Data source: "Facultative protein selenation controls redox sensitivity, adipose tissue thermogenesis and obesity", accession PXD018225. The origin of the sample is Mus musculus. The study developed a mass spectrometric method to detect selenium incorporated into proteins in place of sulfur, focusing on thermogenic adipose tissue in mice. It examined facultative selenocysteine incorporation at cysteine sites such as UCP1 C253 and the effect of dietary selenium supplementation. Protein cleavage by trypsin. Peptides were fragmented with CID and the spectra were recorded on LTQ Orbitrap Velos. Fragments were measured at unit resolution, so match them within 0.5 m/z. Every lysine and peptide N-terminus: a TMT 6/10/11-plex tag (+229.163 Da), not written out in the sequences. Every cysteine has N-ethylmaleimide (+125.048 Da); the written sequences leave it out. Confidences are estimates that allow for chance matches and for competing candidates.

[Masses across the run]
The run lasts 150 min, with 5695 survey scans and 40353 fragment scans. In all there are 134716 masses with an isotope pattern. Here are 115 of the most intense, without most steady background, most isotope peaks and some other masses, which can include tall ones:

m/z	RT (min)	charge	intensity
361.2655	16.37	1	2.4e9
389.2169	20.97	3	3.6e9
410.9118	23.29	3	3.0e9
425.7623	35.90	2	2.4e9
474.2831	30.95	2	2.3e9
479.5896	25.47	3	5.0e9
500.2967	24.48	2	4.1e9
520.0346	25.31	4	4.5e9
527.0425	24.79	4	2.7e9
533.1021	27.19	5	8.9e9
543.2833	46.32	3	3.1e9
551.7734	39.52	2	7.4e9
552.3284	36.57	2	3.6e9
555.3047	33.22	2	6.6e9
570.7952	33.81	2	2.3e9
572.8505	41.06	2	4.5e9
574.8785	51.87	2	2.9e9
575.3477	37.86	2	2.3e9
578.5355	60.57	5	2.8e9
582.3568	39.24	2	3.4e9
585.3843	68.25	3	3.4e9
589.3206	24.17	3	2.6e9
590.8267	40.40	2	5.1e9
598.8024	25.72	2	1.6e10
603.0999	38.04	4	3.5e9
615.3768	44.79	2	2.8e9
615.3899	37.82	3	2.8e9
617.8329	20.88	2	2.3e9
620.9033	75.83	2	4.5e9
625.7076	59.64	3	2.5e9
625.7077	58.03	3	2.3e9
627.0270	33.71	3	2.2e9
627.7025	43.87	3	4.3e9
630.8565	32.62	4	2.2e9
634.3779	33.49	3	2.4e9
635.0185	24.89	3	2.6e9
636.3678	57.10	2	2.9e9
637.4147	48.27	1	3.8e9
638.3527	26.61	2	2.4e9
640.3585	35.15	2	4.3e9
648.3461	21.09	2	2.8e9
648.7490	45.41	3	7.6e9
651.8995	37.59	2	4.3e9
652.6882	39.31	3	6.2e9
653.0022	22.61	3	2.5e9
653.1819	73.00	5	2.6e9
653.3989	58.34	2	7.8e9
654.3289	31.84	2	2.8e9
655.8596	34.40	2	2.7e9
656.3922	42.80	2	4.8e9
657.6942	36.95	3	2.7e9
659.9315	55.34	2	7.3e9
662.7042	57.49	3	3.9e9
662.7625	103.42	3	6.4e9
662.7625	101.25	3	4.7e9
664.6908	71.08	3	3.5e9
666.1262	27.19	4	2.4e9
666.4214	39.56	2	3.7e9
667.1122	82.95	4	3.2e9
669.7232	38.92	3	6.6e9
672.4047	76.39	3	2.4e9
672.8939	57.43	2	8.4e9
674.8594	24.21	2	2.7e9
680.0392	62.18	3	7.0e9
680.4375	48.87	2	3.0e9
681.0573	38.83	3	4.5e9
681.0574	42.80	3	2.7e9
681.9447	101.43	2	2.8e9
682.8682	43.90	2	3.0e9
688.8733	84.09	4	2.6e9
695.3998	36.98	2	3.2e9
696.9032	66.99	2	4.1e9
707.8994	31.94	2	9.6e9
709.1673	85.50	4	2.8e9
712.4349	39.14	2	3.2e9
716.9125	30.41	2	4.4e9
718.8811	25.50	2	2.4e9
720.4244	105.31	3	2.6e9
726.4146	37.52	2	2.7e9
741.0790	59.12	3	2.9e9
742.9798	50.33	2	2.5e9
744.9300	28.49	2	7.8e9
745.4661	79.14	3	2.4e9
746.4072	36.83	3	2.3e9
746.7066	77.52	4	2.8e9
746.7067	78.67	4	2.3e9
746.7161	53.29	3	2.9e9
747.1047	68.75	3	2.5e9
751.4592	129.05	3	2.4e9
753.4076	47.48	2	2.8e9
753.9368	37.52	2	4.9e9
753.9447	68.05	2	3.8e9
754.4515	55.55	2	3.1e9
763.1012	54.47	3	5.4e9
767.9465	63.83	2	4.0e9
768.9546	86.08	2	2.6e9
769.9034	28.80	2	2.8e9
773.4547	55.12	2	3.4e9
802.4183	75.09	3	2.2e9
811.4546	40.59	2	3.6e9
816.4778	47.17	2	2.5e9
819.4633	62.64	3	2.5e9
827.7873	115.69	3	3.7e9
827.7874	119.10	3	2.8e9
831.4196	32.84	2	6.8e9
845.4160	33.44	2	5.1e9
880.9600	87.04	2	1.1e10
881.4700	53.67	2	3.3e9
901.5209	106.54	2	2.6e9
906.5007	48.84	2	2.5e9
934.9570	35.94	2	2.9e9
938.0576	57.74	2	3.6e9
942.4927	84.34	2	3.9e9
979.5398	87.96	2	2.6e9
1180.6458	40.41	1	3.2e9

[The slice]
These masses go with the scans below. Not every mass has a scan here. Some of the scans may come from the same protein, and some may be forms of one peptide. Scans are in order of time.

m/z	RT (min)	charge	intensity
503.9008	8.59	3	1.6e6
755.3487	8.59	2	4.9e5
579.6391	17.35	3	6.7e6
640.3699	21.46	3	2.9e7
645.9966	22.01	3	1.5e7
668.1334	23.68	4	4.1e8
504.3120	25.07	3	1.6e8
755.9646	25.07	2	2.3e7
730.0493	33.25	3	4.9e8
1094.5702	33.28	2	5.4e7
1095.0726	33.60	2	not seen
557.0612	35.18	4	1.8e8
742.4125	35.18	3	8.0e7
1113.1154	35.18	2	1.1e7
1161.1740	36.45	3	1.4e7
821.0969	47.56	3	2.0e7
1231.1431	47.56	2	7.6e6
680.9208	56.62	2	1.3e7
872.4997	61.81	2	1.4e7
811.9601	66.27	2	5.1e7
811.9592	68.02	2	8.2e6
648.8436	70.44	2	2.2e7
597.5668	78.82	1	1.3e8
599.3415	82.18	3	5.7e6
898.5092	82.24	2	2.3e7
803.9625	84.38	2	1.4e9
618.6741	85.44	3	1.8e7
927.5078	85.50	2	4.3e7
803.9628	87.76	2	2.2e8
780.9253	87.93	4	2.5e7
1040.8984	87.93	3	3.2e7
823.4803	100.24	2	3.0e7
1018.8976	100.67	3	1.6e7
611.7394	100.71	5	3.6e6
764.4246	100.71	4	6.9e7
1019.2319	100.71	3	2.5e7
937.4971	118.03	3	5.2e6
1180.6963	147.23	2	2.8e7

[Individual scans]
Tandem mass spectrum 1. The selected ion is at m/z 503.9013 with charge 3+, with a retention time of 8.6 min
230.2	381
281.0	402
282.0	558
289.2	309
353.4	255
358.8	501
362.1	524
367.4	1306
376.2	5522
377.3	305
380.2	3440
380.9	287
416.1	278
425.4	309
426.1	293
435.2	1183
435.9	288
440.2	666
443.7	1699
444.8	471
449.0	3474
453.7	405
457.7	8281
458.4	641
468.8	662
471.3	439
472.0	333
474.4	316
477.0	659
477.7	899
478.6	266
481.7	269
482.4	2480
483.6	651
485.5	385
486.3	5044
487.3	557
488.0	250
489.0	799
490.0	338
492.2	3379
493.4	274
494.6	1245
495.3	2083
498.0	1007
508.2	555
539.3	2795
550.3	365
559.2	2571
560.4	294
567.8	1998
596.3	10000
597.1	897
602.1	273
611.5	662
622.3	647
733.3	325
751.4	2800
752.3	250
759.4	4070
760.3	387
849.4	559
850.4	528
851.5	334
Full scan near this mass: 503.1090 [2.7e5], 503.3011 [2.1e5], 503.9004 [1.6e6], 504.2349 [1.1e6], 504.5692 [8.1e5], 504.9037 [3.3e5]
Identified fragments: {"289.2": "y2", "376.2": "y3", "539.3": "y4", "596.3": "y5", "759.4": "y6", "380.2": "y6^2", "559.2": "y9^2", "508.2": "b2", "622.3": "b3", "751.4": "b4", "457.7": "b5^2", "486.3": "b6^2", "567.8": "b7^2", "733.3": "b4-H2O", "449.0": "b5-H2O^2", "477.7": "b6-H2O^2 or b6-NH3^2", "498.0": "parent-H2O^3", "377.3": "y3 13C", "597.1": "y5 13C", "752.3": "b4 13C", "760.3": "y6 13C"}
Candidate peptides: {"YDNEYGYSNR": "secure"}
From: Glyceraldehyde-3-phosphate dehydrogenase (Gapdh, P16858) (or a close relative)

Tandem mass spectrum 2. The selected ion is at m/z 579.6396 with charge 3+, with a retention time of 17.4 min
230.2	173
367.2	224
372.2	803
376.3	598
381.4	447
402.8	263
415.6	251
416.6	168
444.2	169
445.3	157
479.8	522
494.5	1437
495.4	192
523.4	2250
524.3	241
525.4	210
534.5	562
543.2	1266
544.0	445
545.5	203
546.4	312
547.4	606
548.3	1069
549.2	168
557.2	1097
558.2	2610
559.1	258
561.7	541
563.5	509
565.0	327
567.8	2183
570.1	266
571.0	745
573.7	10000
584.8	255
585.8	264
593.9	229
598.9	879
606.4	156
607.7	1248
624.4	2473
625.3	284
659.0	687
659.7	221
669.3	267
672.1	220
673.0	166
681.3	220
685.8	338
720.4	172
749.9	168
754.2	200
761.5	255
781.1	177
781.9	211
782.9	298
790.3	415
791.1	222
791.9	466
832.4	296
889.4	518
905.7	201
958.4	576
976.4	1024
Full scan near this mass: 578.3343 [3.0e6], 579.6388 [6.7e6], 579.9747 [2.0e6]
Identified fragments: {"376.3": "y1", "523.4": "y2", "624.4": "y3", "761.5": "y4", "685.8": "y10^2", "367.2": "b1", "669.3": "b4", "832.4": "b5", "889.4": "b6", "976.4": "b7", "557.2": "b8^2", "607.7": "b9^2", "681.3": "b10^2", "958.4": "b7-H2O", "548.3": "b8-H2O^2", "598.9": "b9-H2O^2", "372.2": "b8^3 or y4-H2O^2", "573.7": "parent-H2O^3", "524.3": "y2 13C", "625.3": "y3 13C"}
Candidate peptides: {"HMNGYGSHTFK": "secure"}
From: Catalase (Cat, P24270)

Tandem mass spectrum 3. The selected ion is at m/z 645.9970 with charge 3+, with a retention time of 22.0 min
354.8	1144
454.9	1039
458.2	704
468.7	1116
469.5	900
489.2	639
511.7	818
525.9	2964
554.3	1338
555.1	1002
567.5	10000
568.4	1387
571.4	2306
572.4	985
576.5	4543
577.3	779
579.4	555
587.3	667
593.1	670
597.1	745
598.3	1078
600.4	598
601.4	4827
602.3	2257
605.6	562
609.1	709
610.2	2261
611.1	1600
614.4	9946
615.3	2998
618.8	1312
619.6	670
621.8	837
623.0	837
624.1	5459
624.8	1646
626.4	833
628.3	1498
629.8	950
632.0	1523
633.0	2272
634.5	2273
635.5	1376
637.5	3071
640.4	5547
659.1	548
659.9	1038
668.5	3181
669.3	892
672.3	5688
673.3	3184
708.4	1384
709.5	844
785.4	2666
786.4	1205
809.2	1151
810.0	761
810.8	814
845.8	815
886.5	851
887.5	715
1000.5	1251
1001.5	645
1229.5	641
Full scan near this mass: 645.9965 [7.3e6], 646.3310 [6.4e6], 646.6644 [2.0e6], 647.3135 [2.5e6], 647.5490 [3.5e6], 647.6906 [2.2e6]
Identified fragments: {"601.4": "y6", "672.3": "y7", "785.4": "y8", "886.5": "y9", "1000.5": "y10", "458.2": "b2", "571.4": "b3", "708.4": "b4", "354.8": "b4^2", "468.7": "b5^2", "576.5": "b7^2", "633.0": "b8^2", "668.5": "b9^2", "554.3": "b3-NH3", "567.5": "b7-H2O^2", "624.1": "b8-H2O^2", "572.4": "b3 13C", "602.3": "y6 13C", "673.3": "y7 13C", "786.4": "y8 13C", "1001.5": "y10 13C"}
Candidate peptides: {"NNIHCNTIAPNAGSR": "secure"}
From: Peroxisomal multifunctional enzyme type 2 (Hsd17b4, P51660)

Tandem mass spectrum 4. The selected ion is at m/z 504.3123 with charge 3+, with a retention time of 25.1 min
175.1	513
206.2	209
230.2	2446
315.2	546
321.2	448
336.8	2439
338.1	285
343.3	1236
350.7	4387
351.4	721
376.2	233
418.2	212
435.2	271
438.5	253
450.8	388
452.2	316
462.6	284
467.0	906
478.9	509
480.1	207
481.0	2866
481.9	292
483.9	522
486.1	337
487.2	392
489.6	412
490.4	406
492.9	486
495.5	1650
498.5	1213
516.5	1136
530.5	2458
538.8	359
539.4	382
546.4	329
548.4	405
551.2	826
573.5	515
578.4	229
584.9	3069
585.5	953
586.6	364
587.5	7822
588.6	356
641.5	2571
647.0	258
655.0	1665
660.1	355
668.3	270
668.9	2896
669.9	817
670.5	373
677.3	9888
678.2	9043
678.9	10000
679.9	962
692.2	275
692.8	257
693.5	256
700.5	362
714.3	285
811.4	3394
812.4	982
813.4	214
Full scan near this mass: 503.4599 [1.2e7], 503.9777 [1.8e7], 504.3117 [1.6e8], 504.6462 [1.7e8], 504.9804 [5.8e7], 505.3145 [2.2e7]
Identified fragments: {"175.1": "y1", "338.1": "y2", "452.2": "y3", "551.2": "y4", "714.3": "y5", "811.4": "y6", "584.9": "y7^2", "343.3": "b1", "700.5": "b2", "350.7": "b2^2", "481.0": "b4^2", "530.5": "b5^2", "587.5": "b6^2", "668.9": "b7^2", "315.2": "a1", "498.5": "parent-H2O^3", "812.4": "y6 13C"}
Candidate peptides: {"LKPYVNYR": "secure"}
From: Large ribosomal subunit protein mL41 (Mrpl41, Q9CQN7)

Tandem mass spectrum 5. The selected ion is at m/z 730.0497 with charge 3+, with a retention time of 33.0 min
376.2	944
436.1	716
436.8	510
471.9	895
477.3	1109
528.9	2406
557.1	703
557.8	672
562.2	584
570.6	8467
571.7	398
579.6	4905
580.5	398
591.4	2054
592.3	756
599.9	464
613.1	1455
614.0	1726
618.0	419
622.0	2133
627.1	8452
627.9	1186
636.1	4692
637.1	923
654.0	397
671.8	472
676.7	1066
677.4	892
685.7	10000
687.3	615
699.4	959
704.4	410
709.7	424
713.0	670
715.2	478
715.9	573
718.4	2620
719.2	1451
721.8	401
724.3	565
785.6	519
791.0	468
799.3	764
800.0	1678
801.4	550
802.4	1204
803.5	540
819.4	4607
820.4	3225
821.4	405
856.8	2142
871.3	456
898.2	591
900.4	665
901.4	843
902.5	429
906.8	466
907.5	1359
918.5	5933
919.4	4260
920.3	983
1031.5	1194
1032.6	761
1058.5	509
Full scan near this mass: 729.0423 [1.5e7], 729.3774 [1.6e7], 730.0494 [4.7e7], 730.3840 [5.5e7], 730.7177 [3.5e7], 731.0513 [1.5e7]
Identified fragments: {"376.2": "y1", "477.3": "y2", "591.4": "y3", "819.4": "y4", "918.5": "y5", "1031.5": "y6", "699.4": "b4", "471.9": "b7^2", "528.9": "b8^2", "579.6": "b9^2", "636.1": "b10^2", "685.7": "b11^2", "856.8": "b13^2", "801.4": "y4-H2O", "802.4": "y4-NH3", "901.4": "y5-NH3", "627.1": "b10-H2O^2", "592.3": "y3 13C", "803.5": "y4-NH3 13C", "902.5": "y5-NH3 13C", "919.4": "y5 13C", "1032.6": "y6 13C"}
Candidate peptides: {"FNAHGDANTIVCNTK": "secure"}
From: Galectin-1 (Lgals1, P16045)

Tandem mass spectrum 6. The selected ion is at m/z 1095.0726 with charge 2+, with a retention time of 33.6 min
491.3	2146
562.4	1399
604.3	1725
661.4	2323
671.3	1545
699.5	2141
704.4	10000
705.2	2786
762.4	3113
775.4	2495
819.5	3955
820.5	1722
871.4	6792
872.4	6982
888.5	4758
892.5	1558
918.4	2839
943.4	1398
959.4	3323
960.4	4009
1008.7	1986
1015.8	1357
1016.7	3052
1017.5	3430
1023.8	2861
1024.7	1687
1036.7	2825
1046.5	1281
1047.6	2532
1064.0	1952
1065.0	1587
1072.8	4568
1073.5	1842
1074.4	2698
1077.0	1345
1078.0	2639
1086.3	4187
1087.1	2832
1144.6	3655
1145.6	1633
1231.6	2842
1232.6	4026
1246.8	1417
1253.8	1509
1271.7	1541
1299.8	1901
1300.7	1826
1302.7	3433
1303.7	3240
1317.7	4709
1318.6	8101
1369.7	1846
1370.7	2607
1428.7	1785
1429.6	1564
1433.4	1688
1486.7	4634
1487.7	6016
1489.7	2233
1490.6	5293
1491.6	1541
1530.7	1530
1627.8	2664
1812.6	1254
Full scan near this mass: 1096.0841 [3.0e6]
Identified fragments: {"819.5": "y4", "918.4": "y5", "1246.8": "y8", "1317.7": "y9", "1489.7": "y11", "491.3": "b2", "562.4": "b3", "699.5": "b4", "871.4": "b6", "1369.7": "b11", "1299.8": "y9-H2O", "671.3": "a4", "820.5": "y4 13C", "1300.7": "y9-H2O 13C"}
Candidate peptides: {"FNAHGDANTIVCNTK via the M+1 peak": "secure"}
From: Galectin-1 (Lgals1, P16045)

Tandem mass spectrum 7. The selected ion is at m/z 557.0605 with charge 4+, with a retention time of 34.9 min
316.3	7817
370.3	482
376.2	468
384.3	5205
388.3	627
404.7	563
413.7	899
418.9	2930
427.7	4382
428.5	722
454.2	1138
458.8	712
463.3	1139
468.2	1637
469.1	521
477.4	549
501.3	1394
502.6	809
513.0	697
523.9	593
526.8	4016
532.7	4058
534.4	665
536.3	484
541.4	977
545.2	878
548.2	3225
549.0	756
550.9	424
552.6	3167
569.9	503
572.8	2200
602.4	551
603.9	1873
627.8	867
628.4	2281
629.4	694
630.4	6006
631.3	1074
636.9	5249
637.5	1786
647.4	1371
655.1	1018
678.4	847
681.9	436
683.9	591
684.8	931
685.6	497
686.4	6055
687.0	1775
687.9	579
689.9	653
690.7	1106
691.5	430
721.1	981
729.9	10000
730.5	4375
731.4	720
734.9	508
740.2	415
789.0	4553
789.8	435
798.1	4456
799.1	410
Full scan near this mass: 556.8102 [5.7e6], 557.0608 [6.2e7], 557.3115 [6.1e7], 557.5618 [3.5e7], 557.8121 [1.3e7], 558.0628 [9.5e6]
Identified fragments: {"572.8": "y7^2", "636.9": "y8^2", "686.4": "y9^2", "729.9": "y10^2", "388.3": "b2", "501.3": "b3", "630.4": "b4", "384.3": "b5^2", "427.7": "b6^2", "477.4": "b7^2", "541.4": "b8^2", "690.7": "b10^2", "798.1": "b12^2", "721.1": "y10-H2O^2", "370.3": "b2-H2O", "468.2": "b7-H2O^2", "552.6": "parent-H2O^4"}
Candidate peptides: {"SALEHSVQCAVDVKR": "secure"}
From: Catalase (Cat, P24270)

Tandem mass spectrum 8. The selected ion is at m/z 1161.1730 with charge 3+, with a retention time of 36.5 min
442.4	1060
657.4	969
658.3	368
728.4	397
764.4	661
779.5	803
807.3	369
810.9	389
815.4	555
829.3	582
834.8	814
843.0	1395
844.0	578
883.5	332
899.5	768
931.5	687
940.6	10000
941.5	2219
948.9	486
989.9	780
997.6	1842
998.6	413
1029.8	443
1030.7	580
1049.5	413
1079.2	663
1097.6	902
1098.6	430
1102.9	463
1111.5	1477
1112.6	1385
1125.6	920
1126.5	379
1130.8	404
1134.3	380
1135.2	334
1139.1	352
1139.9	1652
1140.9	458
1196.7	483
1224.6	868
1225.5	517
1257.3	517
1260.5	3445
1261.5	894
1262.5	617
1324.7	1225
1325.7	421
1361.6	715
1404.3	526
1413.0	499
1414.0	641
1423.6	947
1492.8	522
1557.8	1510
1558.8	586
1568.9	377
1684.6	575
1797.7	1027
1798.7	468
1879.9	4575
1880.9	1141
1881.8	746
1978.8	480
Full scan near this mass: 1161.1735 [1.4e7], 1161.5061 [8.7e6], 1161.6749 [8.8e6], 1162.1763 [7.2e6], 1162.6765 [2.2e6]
Identified fragments: {"657.4": "y5", "728.4": "y6", "815.4": "y7", "1049.5": "y9", "1423.6": "y12", "1797.7": "y15", "899.5": "y15^2", "1257.3": "b8", "807.3": "b12^2", "1684.6": "b13", "843.0": "b13^2", "1029.8": "b16^2", "1111.5": "b17^2", "1413.0": "b23^2", "1260.5": "y11 or b20^2", "658.3": "y5 13C", "1798.7": "y15 13C"}
Candidate peptides: {"DGPMCM(ox)HDNQGGAPNYYPNSFSAPEQQR": "uncertain", "DGPM(ox)CMHDNQGGAPNYYPNSFSAPEQQR": "uncertain"}
These differ only in where the modification sits.
From: Catalase (Cat, P24270)

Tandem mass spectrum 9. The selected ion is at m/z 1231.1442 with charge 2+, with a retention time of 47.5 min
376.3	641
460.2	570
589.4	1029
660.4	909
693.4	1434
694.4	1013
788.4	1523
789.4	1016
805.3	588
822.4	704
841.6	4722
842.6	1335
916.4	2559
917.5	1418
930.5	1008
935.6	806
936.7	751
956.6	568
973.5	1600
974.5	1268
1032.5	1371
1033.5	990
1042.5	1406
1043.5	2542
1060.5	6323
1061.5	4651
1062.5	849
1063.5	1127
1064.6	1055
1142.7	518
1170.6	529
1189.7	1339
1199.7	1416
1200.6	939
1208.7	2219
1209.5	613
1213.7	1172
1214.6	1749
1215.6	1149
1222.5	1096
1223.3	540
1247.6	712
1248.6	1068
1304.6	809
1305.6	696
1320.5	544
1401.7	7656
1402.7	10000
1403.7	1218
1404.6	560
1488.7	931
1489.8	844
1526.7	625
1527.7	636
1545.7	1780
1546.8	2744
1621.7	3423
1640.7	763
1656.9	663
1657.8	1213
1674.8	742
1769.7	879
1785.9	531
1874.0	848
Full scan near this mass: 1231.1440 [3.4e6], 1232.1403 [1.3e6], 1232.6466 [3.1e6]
Identified fragments: {"376.3": "y1", "693.4": "y4", "822.4": "y5", "935.6": "y6", "1063.5": "y8", "1247.6": "y10", "1304.6": "y11", "1401.7": "y12", "1488.7": "y13", "1545.7": "y14", "460.2": "b2", "660.4": "b4", "788.4": "b5", "916.4": "b6", "973.5": "b7", "1060.5": "b8", "1214.6": "b10", "1526.7": "b14", "805.3": "y5-NH3", "1527.7": "y14-H2O", "1656.9": "y15-NH3", "956.6": "b7-NH3", "1042.5": "b8-H2O", "1043.5": "b8-NH3", "1621.7": "b15-H2O", "1032.5": "a8", "589.4": "b3 or y3-NH3", "974.5": "b7 13C", "1061.5": "b8 13C", "1215.6": "b10 13C", "1305.6": "y11 13C", "1489.8": "y13 13C"}
Candidate peptides: {"TEEAQQGSPGPSGALESMVK": "secure"}
From: Kinesin family member 13B (Kif13b, A0A286YCV9)

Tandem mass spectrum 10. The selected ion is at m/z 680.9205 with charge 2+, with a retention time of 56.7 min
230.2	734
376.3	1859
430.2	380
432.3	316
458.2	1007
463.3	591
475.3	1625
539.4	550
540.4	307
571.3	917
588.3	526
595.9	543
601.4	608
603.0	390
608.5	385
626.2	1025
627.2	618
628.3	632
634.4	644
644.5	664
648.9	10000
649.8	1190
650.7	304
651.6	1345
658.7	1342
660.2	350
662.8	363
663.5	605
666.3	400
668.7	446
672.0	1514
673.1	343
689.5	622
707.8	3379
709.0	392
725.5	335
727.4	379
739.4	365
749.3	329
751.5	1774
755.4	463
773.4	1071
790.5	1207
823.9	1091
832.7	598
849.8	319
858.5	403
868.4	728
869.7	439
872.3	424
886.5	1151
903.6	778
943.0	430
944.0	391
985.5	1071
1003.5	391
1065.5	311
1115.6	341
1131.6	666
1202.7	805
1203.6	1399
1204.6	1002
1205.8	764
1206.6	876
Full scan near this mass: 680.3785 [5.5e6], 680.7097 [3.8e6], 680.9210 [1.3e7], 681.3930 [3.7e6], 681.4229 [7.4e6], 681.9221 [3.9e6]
Identified fragments: {"376.3": "y1", "475.3": "y2", "588.3": "y3", "689.5": "y4", "790.5": "y5", "903.6": "y6", "458.2": "b1", "571.3": "b2", "985.5": "b6", "755.4": "b4-H2O", "868.4": "b5-H2O", "430.2": "a1", "858.5": "a5", "773.4": "b4 or y5-NH3", "886.5": "b5 or y6-NH3", "672.0": "parent-H2O^2"}
Candidate peptides: {"CLTTIVK": "secure"}
From: Annexin A1 (Anxa1, P10107)

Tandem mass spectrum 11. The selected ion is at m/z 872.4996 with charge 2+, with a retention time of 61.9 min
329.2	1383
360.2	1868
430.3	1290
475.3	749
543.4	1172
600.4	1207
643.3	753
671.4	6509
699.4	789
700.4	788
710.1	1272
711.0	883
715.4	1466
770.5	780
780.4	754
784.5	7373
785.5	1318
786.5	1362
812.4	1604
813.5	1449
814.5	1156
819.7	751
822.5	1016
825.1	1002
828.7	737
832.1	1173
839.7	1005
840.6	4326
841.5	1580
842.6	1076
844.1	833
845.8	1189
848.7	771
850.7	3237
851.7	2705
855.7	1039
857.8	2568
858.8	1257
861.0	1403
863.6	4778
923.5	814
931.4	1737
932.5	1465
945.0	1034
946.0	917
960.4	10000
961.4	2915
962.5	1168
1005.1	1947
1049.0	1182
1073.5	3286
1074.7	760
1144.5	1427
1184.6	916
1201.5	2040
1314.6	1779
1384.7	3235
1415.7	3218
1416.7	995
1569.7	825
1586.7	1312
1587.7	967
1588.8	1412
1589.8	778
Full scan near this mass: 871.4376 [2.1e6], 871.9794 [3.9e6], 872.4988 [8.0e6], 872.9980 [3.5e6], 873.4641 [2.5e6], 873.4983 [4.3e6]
Identified fragments: {"360.2": "y3", "475.3": "y4", "960.4": "y9", "1073.5": "y10", "1201.5": "y11", "1314.6": "y12", "1415.7": "y13", "329.2": "b1", "430.3": "b2", "543.4": "b3", "671.4": "b4", "784.5": "b5", "1384.7": "b11", "1569.7": "b13", "1184.6": "y11-NH3", "699.4": "y13-H2O^2", "643.3": "a4", "863.6": "parent-H2O^2", "785.5": "b5 13C", "961.4": "y9 13C", "1074.7": "y10 13C", "1416.7": "y13 13C"}
Candidate peptides: {"VTLQIPTSSLDANR": "secure"}
From: Kinesin family member 13B (Kif13b, A0A286YCV9)

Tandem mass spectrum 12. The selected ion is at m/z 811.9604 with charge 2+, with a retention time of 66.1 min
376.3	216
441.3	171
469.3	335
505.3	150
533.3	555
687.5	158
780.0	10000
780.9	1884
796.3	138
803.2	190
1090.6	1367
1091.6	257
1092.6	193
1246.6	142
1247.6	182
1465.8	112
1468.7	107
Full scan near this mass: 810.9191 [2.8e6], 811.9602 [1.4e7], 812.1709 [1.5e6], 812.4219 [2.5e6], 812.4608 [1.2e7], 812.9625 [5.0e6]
Identified fragments: {"376.3": "y1", "1090.6": "y6", "533.3": "b3", "1247.6": "b8", "505.3": "a3", "1091.6": "y6 13C"}
Candidate peptides: {"M(ox)GVPYCIIK": "probable"}
From: Large ribosomal subunit protein eL8 (Rpl7a, P12970)

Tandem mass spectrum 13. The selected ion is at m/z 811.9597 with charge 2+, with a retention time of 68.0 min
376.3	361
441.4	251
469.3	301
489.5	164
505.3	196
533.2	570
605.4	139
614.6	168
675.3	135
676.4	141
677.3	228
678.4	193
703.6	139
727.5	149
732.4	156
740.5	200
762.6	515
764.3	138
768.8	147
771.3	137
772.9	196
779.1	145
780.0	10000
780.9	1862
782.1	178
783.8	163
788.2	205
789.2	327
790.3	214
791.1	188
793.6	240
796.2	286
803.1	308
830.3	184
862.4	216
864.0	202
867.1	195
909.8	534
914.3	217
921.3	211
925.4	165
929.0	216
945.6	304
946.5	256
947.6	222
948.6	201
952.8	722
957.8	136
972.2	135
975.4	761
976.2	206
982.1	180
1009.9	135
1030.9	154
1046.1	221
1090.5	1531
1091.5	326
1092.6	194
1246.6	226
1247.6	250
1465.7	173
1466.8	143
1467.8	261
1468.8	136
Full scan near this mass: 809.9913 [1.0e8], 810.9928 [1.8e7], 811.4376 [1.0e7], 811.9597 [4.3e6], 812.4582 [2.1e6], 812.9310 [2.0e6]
The same precursor as scan 12, but 2 min later. Shared peaks include that scan's b3, b8, y1 and y6.
Identified fragments: {"376.3": "y1", "1090.5": "y6", "1246.6": "y8", "533.2": "b3", "1247.6": "b8", "803.1": "parent-H2O^2", "1091.5": "y6 13C"}
Candidate peptides: {"M(ox)GVPYCIIK": "probable"}
From: Large ribosomal subunit protein eL8 (Rpl7a, P12970)

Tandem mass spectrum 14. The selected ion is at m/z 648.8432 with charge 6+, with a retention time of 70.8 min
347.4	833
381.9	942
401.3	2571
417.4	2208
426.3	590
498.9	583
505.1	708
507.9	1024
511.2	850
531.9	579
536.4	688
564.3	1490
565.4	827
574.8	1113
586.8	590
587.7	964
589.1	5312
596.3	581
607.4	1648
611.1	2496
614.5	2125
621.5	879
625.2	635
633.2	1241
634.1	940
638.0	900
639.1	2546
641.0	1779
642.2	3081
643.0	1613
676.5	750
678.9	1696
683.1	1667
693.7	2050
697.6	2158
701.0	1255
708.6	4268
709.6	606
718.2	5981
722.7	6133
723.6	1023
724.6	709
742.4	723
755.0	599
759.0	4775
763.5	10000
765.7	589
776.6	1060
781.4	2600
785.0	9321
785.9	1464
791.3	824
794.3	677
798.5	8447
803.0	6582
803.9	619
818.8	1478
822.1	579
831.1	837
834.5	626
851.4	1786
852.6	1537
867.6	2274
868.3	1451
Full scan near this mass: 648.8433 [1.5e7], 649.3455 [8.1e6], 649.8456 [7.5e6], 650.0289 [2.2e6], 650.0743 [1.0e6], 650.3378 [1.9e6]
Identified fragments: no assignments
Candidate peptides: no reliable match

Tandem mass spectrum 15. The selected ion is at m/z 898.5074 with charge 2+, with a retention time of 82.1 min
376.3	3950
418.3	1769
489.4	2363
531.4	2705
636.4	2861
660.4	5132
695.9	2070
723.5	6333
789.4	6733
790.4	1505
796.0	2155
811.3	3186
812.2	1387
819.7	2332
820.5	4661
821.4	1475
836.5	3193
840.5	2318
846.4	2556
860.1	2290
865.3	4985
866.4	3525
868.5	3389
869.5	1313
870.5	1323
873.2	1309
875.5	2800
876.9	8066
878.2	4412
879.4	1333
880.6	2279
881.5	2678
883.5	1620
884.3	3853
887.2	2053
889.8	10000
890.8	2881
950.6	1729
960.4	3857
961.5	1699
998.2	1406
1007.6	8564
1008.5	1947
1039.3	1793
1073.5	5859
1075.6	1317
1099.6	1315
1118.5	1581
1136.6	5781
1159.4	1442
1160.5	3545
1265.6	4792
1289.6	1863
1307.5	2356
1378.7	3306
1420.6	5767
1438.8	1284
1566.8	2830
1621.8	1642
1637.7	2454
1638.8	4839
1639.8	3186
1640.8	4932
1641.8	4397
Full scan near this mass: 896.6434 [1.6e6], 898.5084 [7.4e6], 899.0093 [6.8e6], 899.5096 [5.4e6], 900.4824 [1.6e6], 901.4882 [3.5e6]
Identified fragments: {"376.3": "y1", "489.4": "y2", "636.4": "y3", "723.5": "y4", "836.5": "y5", "950.6": "y6", "1007.6": "y7", "1136.6": "y8", "1265.6": "y9", "1378.7": "y10", "418.3": "b2", "531.4": "b3", "660.4": "b4", "789.4": "b5", "846.4": "b6", "960.4": "b7", "1073.5": "b8", "1160.5": "b9", "1307.5": "b10", "1420.6": "b11", "1118.5": "y8-H2O", "1289.6": "b10-H2O", "889.8": "parent-H2O^2", "790.4": "b5 13C", "961.5": "b7 13C", "1008.5": "y7 13C"}
Candidate peptides: {"GMLEEGNLSFLK": "secure"}
From: Caspase-8 (Casp8, O89110)

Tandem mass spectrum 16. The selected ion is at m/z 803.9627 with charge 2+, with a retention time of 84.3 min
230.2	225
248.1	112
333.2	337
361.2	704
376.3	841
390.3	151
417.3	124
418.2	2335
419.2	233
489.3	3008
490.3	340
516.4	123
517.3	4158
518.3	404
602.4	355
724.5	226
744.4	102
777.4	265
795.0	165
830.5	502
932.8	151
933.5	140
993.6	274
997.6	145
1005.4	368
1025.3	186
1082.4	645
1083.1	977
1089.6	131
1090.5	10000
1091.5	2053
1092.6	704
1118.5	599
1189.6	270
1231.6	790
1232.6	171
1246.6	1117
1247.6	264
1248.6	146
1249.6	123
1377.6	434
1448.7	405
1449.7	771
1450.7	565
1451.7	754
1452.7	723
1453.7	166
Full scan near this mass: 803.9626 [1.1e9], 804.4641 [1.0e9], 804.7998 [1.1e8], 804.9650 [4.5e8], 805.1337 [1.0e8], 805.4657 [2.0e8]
Relative to scan 13, this peptide measures about 15.99 Da lighter. Recurring here: scan 13's y1, y6 and y8. Shifted by that mass: scan 13's b3 to 517.3, b8 to 1231.6.
Identified fragments: {"376.3": "y1", "602.4": "y3", "830.5": "y4", "993.6": "y5", "1090.5": "y6", "1189.6": "y7", "1246.6": "y8", "361.2": "b1", "418.2": "b2", "517.3": "b3", "777.4": "b5", "1005.4": "b6", "1118.5": "b7", "1231.6": "b8", "333.2": "a1", "489.3": "y2 or a3", "419.2": "b2 13C", "518.3": "b3 13C", "1091.5": "y6 13C", "1232.6": "b8 13C", "1247.6": "y8 13C"}
Candidate peptides: {"MGVPYCIIK": "secure"}
From: Large ribosomal subunit protein eL8 (Rpl7a, P12970)

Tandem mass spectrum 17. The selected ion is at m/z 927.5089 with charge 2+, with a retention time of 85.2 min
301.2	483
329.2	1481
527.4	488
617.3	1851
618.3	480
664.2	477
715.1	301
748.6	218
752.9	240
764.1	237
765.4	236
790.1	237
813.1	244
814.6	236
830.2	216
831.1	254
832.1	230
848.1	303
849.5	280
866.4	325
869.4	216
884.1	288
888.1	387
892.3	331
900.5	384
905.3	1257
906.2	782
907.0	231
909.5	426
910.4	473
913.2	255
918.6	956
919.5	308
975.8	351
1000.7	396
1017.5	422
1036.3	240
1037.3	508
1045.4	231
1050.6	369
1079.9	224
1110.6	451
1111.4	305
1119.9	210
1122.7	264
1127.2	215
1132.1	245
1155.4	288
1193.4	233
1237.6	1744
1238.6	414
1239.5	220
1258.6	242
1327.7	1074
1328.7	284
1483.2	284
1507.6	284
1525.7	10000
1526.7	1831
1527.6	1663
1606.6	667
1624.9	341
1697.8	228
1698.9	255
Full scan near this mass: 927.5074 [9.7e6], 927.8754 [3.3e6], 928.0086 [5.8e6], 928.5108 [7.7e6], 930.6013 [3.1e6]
Identified fragments: {"617.3": "y4", "1017.5": "y8", "1327.7": "y11", "1525.7": "y13", "329.2": "b1", "527.4": "b3", "1122.7": "b9", "1237.6": "b10", "301.2": "a1", "918.6": "parent-H2O^2", "618.3": "y4 13C", "1238.6": "b10 13C", "1328.7": "y11 13C", "1526.7": "y13 13C"}
Candidate peptides: {"VPTPNVSVVDLTCR": "secure"}
From: Glyceraldehyde-3-phosphate dehydrogenase (Gapdh, P16858) (or a close relative)

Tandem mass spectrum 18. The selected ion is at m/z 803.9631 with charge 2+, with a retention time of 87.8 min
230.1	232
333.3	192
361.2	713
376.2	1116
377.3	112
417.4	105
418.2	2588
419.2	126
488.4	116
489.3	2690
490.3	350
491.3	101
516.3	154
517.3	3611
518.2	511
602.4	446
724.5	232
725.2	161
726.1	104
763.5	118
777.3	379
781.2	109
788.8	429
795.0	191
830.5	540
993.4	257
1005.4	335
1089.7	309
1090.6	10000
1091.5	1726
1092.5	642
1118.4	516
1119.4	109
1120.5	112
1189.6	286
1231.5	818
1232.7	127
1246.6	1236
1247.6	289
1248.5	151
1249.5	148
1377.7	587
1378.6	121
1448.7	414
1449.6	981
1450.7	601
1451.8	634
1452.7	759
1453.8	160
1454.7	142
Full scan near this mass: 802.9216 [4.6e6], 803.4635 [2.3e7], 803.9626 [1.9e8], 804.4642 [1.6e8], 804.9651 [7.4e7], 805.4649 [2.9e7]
The same precursor as scan 16, but 3 min later. Shared peaks include scan 16's b7, b8, y1, y3, y4, y6, y7 and y8.
Identified fragments: {"376.2": "y1", "602.4": "y3", "830.5": "y4", "1090.6": "y6", "1189.6": "y7", "1246.6": "y8", "361.2": "b1", "418.2": "b2", "517.3": "b3", "777.3": "b5", "1005.4": "b6", "1118.4": "b7", "1231.5": "b8", "489.3": "y2 or a3", "377.3": "y1 13C", "419.2": "b2 13C", "518.2": "b3 13C", "1091.5": "y6 13C", "1119.4": "b7 13C", "1247.6": "y8 13C"}
Candidate peptides: {"MGVPYCIIK": "secure"}
From: Large ribosomal subunit protein eL8 (Rpl7a, P12970)

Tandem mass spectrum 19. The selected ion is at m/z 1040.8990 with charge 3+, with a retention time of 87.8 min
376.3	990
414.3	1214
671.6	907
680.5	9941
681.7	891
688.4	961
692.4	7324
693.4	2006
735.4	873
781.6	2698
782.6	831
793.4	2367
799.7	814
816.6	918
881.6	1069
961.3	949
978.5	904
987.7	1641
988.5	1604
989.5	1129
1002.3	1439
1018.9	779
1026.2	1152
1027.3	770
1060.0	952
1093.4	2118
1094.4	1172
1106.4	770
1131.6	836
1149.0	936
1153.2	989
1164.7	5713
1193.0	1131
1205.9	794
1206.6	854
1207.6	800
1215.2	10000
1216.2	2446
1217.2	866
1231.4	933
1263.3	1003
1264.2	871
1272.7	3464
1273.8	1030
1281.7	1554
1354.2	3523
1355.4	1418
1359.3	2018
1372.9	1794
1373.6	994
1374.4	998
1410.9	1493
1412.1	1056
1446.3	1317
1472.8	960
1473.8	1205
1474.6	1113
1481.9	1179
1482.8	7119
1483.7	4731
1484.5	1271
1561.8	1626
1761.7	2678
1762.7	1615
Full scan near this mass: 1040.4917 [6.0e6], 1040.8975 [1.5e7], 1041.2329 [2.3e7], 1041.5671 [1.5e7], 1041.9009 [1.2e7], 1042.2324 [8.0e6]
Identified fragments: {"376.3": "y1", "688.4": "y4", "816.6": "y5", "1561.8": "y9", "781.6": "y9^2", "1164.7": "y15^2", "1215.2": "y16^2", "1272.7": "y17^2", "1354.2": "y18^2", "1410.9": "y19^2", "414.3": "b2", "692.4": "b4", "793.4": "b5", "1231.4": "b8", "1060.0": "b14^2", "1153.2": "b15^2", "1372.9": "b19^2", "1205.9": "y16-H2O^2", "680.5": "y7^2 or b9^2", "881.6": "y11^2 or b13^2", "1002.3": "y6 or y13^2", "1761.7": "b13 or y11", "693.4": "b4 13C"}
Candidate peptides: {"AIYDTPCIQAESDKWQQALK": "secure"}
From: 26S proteasome non-ATPase regulatory subunit 12 (Psmd12, Q9D8W5)

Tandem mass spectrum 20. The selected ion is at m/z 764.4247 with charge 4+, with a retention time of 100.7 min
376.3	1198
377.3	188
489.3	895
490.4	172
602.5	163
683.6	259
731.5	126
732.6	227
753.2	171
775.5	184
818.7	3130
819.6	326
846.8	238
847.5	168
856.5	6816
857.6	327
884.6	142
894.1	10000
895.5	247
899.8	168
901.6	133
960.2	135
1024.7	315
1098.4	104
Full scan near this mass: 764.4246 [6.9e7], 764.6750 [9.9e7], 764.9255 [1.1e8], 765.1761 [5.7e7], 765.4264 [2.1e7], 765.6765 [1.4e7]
Identified fragments: {"376.3": "y1", "489.3": "y2", "1024.7": "b13^2", "683.6": "b13^3", "732.6": "b14^3", "818.7": "b16^3", "856.5": "b17^3", "894.1": "b18^3", "377.3": "y1 13C", "490.4": "y2 13C"}
Candidate peptides: {"KHPNEICVPMSVEFEELLK": "probable"}
From: Splicing factor 3A subunit 3 (Sf3a3, Q9D554)

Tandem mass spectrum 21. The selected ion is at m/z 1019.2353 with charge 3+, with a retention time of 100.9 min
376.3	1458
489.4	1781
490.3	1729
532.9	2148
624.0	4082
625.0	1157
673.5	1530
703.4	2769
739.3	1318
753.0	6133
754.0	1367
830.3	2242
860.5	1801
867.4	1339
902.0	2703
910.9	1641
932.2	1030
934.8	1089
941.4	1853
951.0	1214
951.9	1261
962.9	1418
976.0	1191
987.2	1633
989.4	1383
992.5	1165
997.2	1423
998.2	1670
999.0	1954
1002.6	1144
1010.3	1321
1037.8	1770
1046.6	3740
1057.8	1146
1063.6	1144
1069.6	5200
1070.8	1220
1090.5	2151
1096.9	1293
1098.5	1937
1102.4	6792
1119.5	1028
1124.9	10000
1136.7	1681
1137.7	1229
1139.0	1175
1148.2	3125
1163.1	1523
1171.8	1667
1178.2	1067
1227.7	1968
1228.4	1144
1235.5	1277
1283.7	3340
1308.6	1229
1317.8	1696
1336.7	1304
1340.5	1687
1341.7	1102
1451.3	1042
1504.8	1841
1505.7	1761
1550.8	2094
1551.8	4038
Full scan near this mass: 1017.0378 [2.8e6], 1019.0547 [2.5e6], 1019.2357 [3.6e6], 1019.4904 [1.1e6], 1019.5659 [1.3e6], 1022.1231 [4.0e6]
Identified fragments: {"376.3": "y1", "489.4": "y2", "860.5": "y5", "1136.7": "y7", "1235.5": "y8", "1550.8": "y11", "532.9": "b5^2", "703.4": "b7^2", "1504.8": "b8", "753.0": "b8^2", "867.4": "b10^2", "910.9": "b11^2", "1098.5": "b14^2", "1163.1": "b15^2", "1283.7": "b17^2", "1340.5": "b18^2", "1046.6": "b5-H2O", "951.0": "b12-H2O^2", "1137.7": "y7 13C", "1505.7": "b8 13C"}
Candidate peptides: {"KHPNEICVPMSVEFEELLK via the M+1 peak": "probable"}
From: Splicing factor 3A subunit 3 (Sf3a3, Q9D554)

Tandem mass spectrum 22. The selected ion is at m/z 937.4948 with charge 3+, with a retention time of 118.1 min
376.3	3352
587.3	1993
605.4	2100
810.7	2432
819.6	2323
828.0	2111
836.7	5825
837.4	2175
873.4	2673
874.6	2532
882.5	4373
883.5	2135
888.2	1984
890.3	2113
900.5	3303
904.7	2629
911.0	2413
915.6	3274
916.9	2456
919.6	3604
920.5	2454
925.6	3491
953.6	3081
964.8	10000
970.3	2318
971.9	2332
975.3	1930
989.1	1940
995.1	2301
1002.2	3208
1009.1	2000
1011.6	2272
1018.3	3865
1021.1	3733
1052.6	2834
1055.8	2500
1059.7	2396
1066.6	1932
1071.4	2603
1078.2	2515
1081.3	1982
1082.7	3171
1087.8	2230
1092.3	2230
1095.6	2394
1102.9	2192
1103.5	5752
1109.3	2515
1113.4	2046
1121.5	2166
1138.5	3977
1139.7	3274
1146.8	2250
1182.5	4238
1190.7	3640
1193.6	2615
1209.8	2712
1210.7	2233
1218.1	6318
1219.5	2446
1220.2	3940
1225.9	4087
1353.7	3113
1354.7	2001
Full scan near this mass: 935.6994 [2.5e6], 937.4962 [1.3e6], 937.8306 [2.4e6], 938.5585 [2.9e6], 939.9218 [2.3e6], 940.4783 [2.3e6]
Identified fragments: {"376.3": "y1", "605.4": "y4", "882.5": "y6", "953.6": "y7", "1138.5": "y9", "975.3": "y17^2", "1018.3": "y18^2", "1190.7": "b10", "1353.7": "b11", "836.7": "b14^2", "964.8": "b17^2", "1103.5": "b19^2", "1182.5": "b21^2", "1218.1": "b22^2", "915.6": "b7-H2O", "828.0": "b14-H2O^2", "587.3": "b3 or y4-H2O", "883.5": "y6 13C", "1354.7": "b11 13C"}
Candidate peptides: {"ILMTSSASGIYGN(deam)FGQANYSAAK": "uncertain", "ILMTSSASGIYGNFGQANYSAAK via the M+1 peak": "outside chance", "ILMTSSASGIYGNFGQ(deam)ANYSAAK": "outside chance"}
From: Peroxisomal multifunctional enzyme type 2 (Hsd17b4, P51660)

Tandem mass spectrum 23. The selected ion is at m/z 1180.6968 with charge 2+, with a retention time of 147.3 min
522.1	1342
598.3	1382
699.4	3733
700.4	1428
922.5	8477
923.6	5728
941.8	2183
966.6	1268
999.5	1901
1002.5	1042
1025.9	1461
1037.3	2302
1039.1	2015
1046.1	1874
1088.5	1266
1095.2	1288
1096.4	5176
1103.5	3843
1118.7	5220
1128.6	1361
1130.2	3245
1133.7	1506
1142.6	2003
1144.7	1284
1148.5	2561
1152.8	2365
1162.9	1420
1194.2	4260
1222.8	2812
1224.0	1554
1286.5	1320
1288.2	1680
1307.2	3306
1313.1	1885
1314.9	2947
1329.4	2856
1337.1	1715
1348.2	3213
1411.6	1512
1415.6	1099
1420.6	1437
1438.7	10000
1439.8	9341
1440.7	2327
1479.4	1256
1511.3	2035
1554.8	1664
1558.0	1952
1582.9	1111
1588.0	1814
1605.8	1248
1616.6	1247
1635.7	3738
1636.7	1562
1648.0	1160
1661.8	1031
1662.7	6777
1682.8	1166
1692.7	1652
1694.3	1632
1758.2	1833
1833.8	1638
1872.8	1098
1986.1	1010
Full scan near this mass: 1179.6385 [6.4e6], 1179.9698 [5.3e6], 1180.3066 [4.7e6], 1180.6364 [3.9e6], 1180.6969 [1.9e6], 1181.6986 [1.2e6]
Identified fragments: no assignments
Candidate peptides: no reliable match

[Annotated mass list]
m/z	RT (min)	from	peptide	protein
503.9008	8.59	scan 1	YDNEYGYSNR	Gapdh (or a close relative)
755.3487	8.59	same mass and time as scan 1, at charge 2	YDNEYGYSNR	Gapdh (or a close relative)
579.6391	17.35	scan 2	HMNGYGSHTFK	Cat
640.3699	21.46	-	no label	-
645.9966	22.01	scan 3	NNIHCNTIAPNAGSR	Hsd17b4
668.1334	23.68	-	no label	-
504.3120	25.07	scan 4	LKPYVNYR	Mrpl41
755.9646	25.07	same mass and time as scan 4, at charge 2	LKPYVNYR	Mrpl41
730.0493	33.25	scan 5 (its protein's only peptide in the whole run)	FNAHGDANTIVCNTK	Lgals1 (rests on one peptide)
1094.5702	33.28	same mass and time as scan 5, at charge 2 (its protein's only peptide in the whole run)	FNAHGDANTIVCNTK	Lgals1 (rests on one peptide)
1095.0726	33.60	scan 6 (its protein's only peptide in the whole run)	FNAHGDANTIVCNTK via the M+1 peak	Lgals1 (rests on one peptide)
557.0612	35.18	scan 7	SALEHSVQCAVDVKR	Cat
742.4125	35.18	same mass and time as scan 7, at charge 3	SALEHSVQCAVDVKR	Cat
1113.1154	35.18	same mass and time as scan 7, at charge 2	SALEHSVQCAVDVKR	Cat
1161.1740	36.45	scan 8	DGPMCM(ox)HDNQGGAPNYYPNSFSAPEQQR (site uncertain)	Cat
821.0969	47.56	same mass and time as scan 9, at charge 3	TEEAQQGSPGPSGALESMVK	Kif13b
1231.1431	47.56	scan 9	TEEAQQGSPGPSGALESMVK	Kif13b
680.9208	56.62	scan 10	CLTTIVK	Anxa1
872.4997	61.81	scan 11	VTLQIPTSSLDANR	Kif13b
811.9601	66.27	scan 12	M(ox)GVPYCIIK	Rpl7a
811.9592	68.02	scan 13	M(ox)GVPYCIIK	Rpl7a
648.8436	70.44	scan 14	no label	-
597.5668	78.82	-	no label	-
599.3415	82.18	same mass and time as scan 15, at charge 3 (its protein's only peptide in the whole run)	GMLEEGNLSFLK	Casp8 (rests on one peptide)
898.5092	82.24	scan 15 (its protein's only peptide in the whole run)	GMLEEGNLSFLK	Casp8 (rests on one peptide)
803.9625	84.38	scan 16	MGVPYCIIK	Rpl7a
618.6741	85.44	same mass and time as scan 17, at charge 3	VPTPNVSVVDLTCR	Gapdh (or a close relative)
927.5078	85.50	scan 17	VPTPNVSVVDLTCR	Gapdh (or a close relative)
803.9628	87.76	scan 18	MGVPYCIIK	Rpl7a
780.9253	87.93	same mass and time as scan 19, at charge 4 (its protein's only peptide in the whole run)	AIYDTPCIQAESDKWQQALK	Psmd12 (rests on one peptide)
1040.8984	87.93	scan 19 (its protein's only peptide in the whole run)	AIYDTPCIQAESDKWQQALK	Psmd12 (rests on one peptide)
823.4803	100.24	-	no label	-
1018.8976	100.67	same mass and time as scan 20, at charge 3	KHPNEICVPMSVEFEELLK	Sf3a3
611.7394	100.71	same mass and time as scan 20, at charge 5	KHPNEICVPMSVEFEELLK	Sf3a3
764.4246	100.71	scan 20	KHPNEICVPMSVEFEELLK	Sf3a3
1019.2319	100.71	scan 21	KHPNEICVPMSVEFEELLK via the M+1 peak	Sf3a3
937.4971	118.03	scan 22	ILMTSSASGIYGN(deam)FGQANYSAAK (modification uncertain)	Hsd17b4
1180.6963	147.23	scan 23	no label	-

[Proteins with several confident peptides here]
- Scans 1 and 17: 2 peptides of Glyceraldehyde-3-phosphate dehydrogenase (Gapdh, P16858). These scans cover residues 233-246 and 312-321 of its 333 residues. Each could also come from a close relative.
- Scans 2, 7 and 8: 3 peptides of Catalase (Cat, P24270). These scans cover residues 211-221 and 389-431 of its 527 residues.
- Scans 3 and 22: 2 peptides of Peroxisomal multifunctional enzyme type 2 (Hsd17b4, P51660). These scans cover residues 146-168 and 185-199 of its 735 residues.
- Scans 9 and 11: 2 peptides of Kinesin family member 13B (Kif13b, A0A286YCV9). These scans cover residues 715-728 and 1505-1524 of its 1847 residues.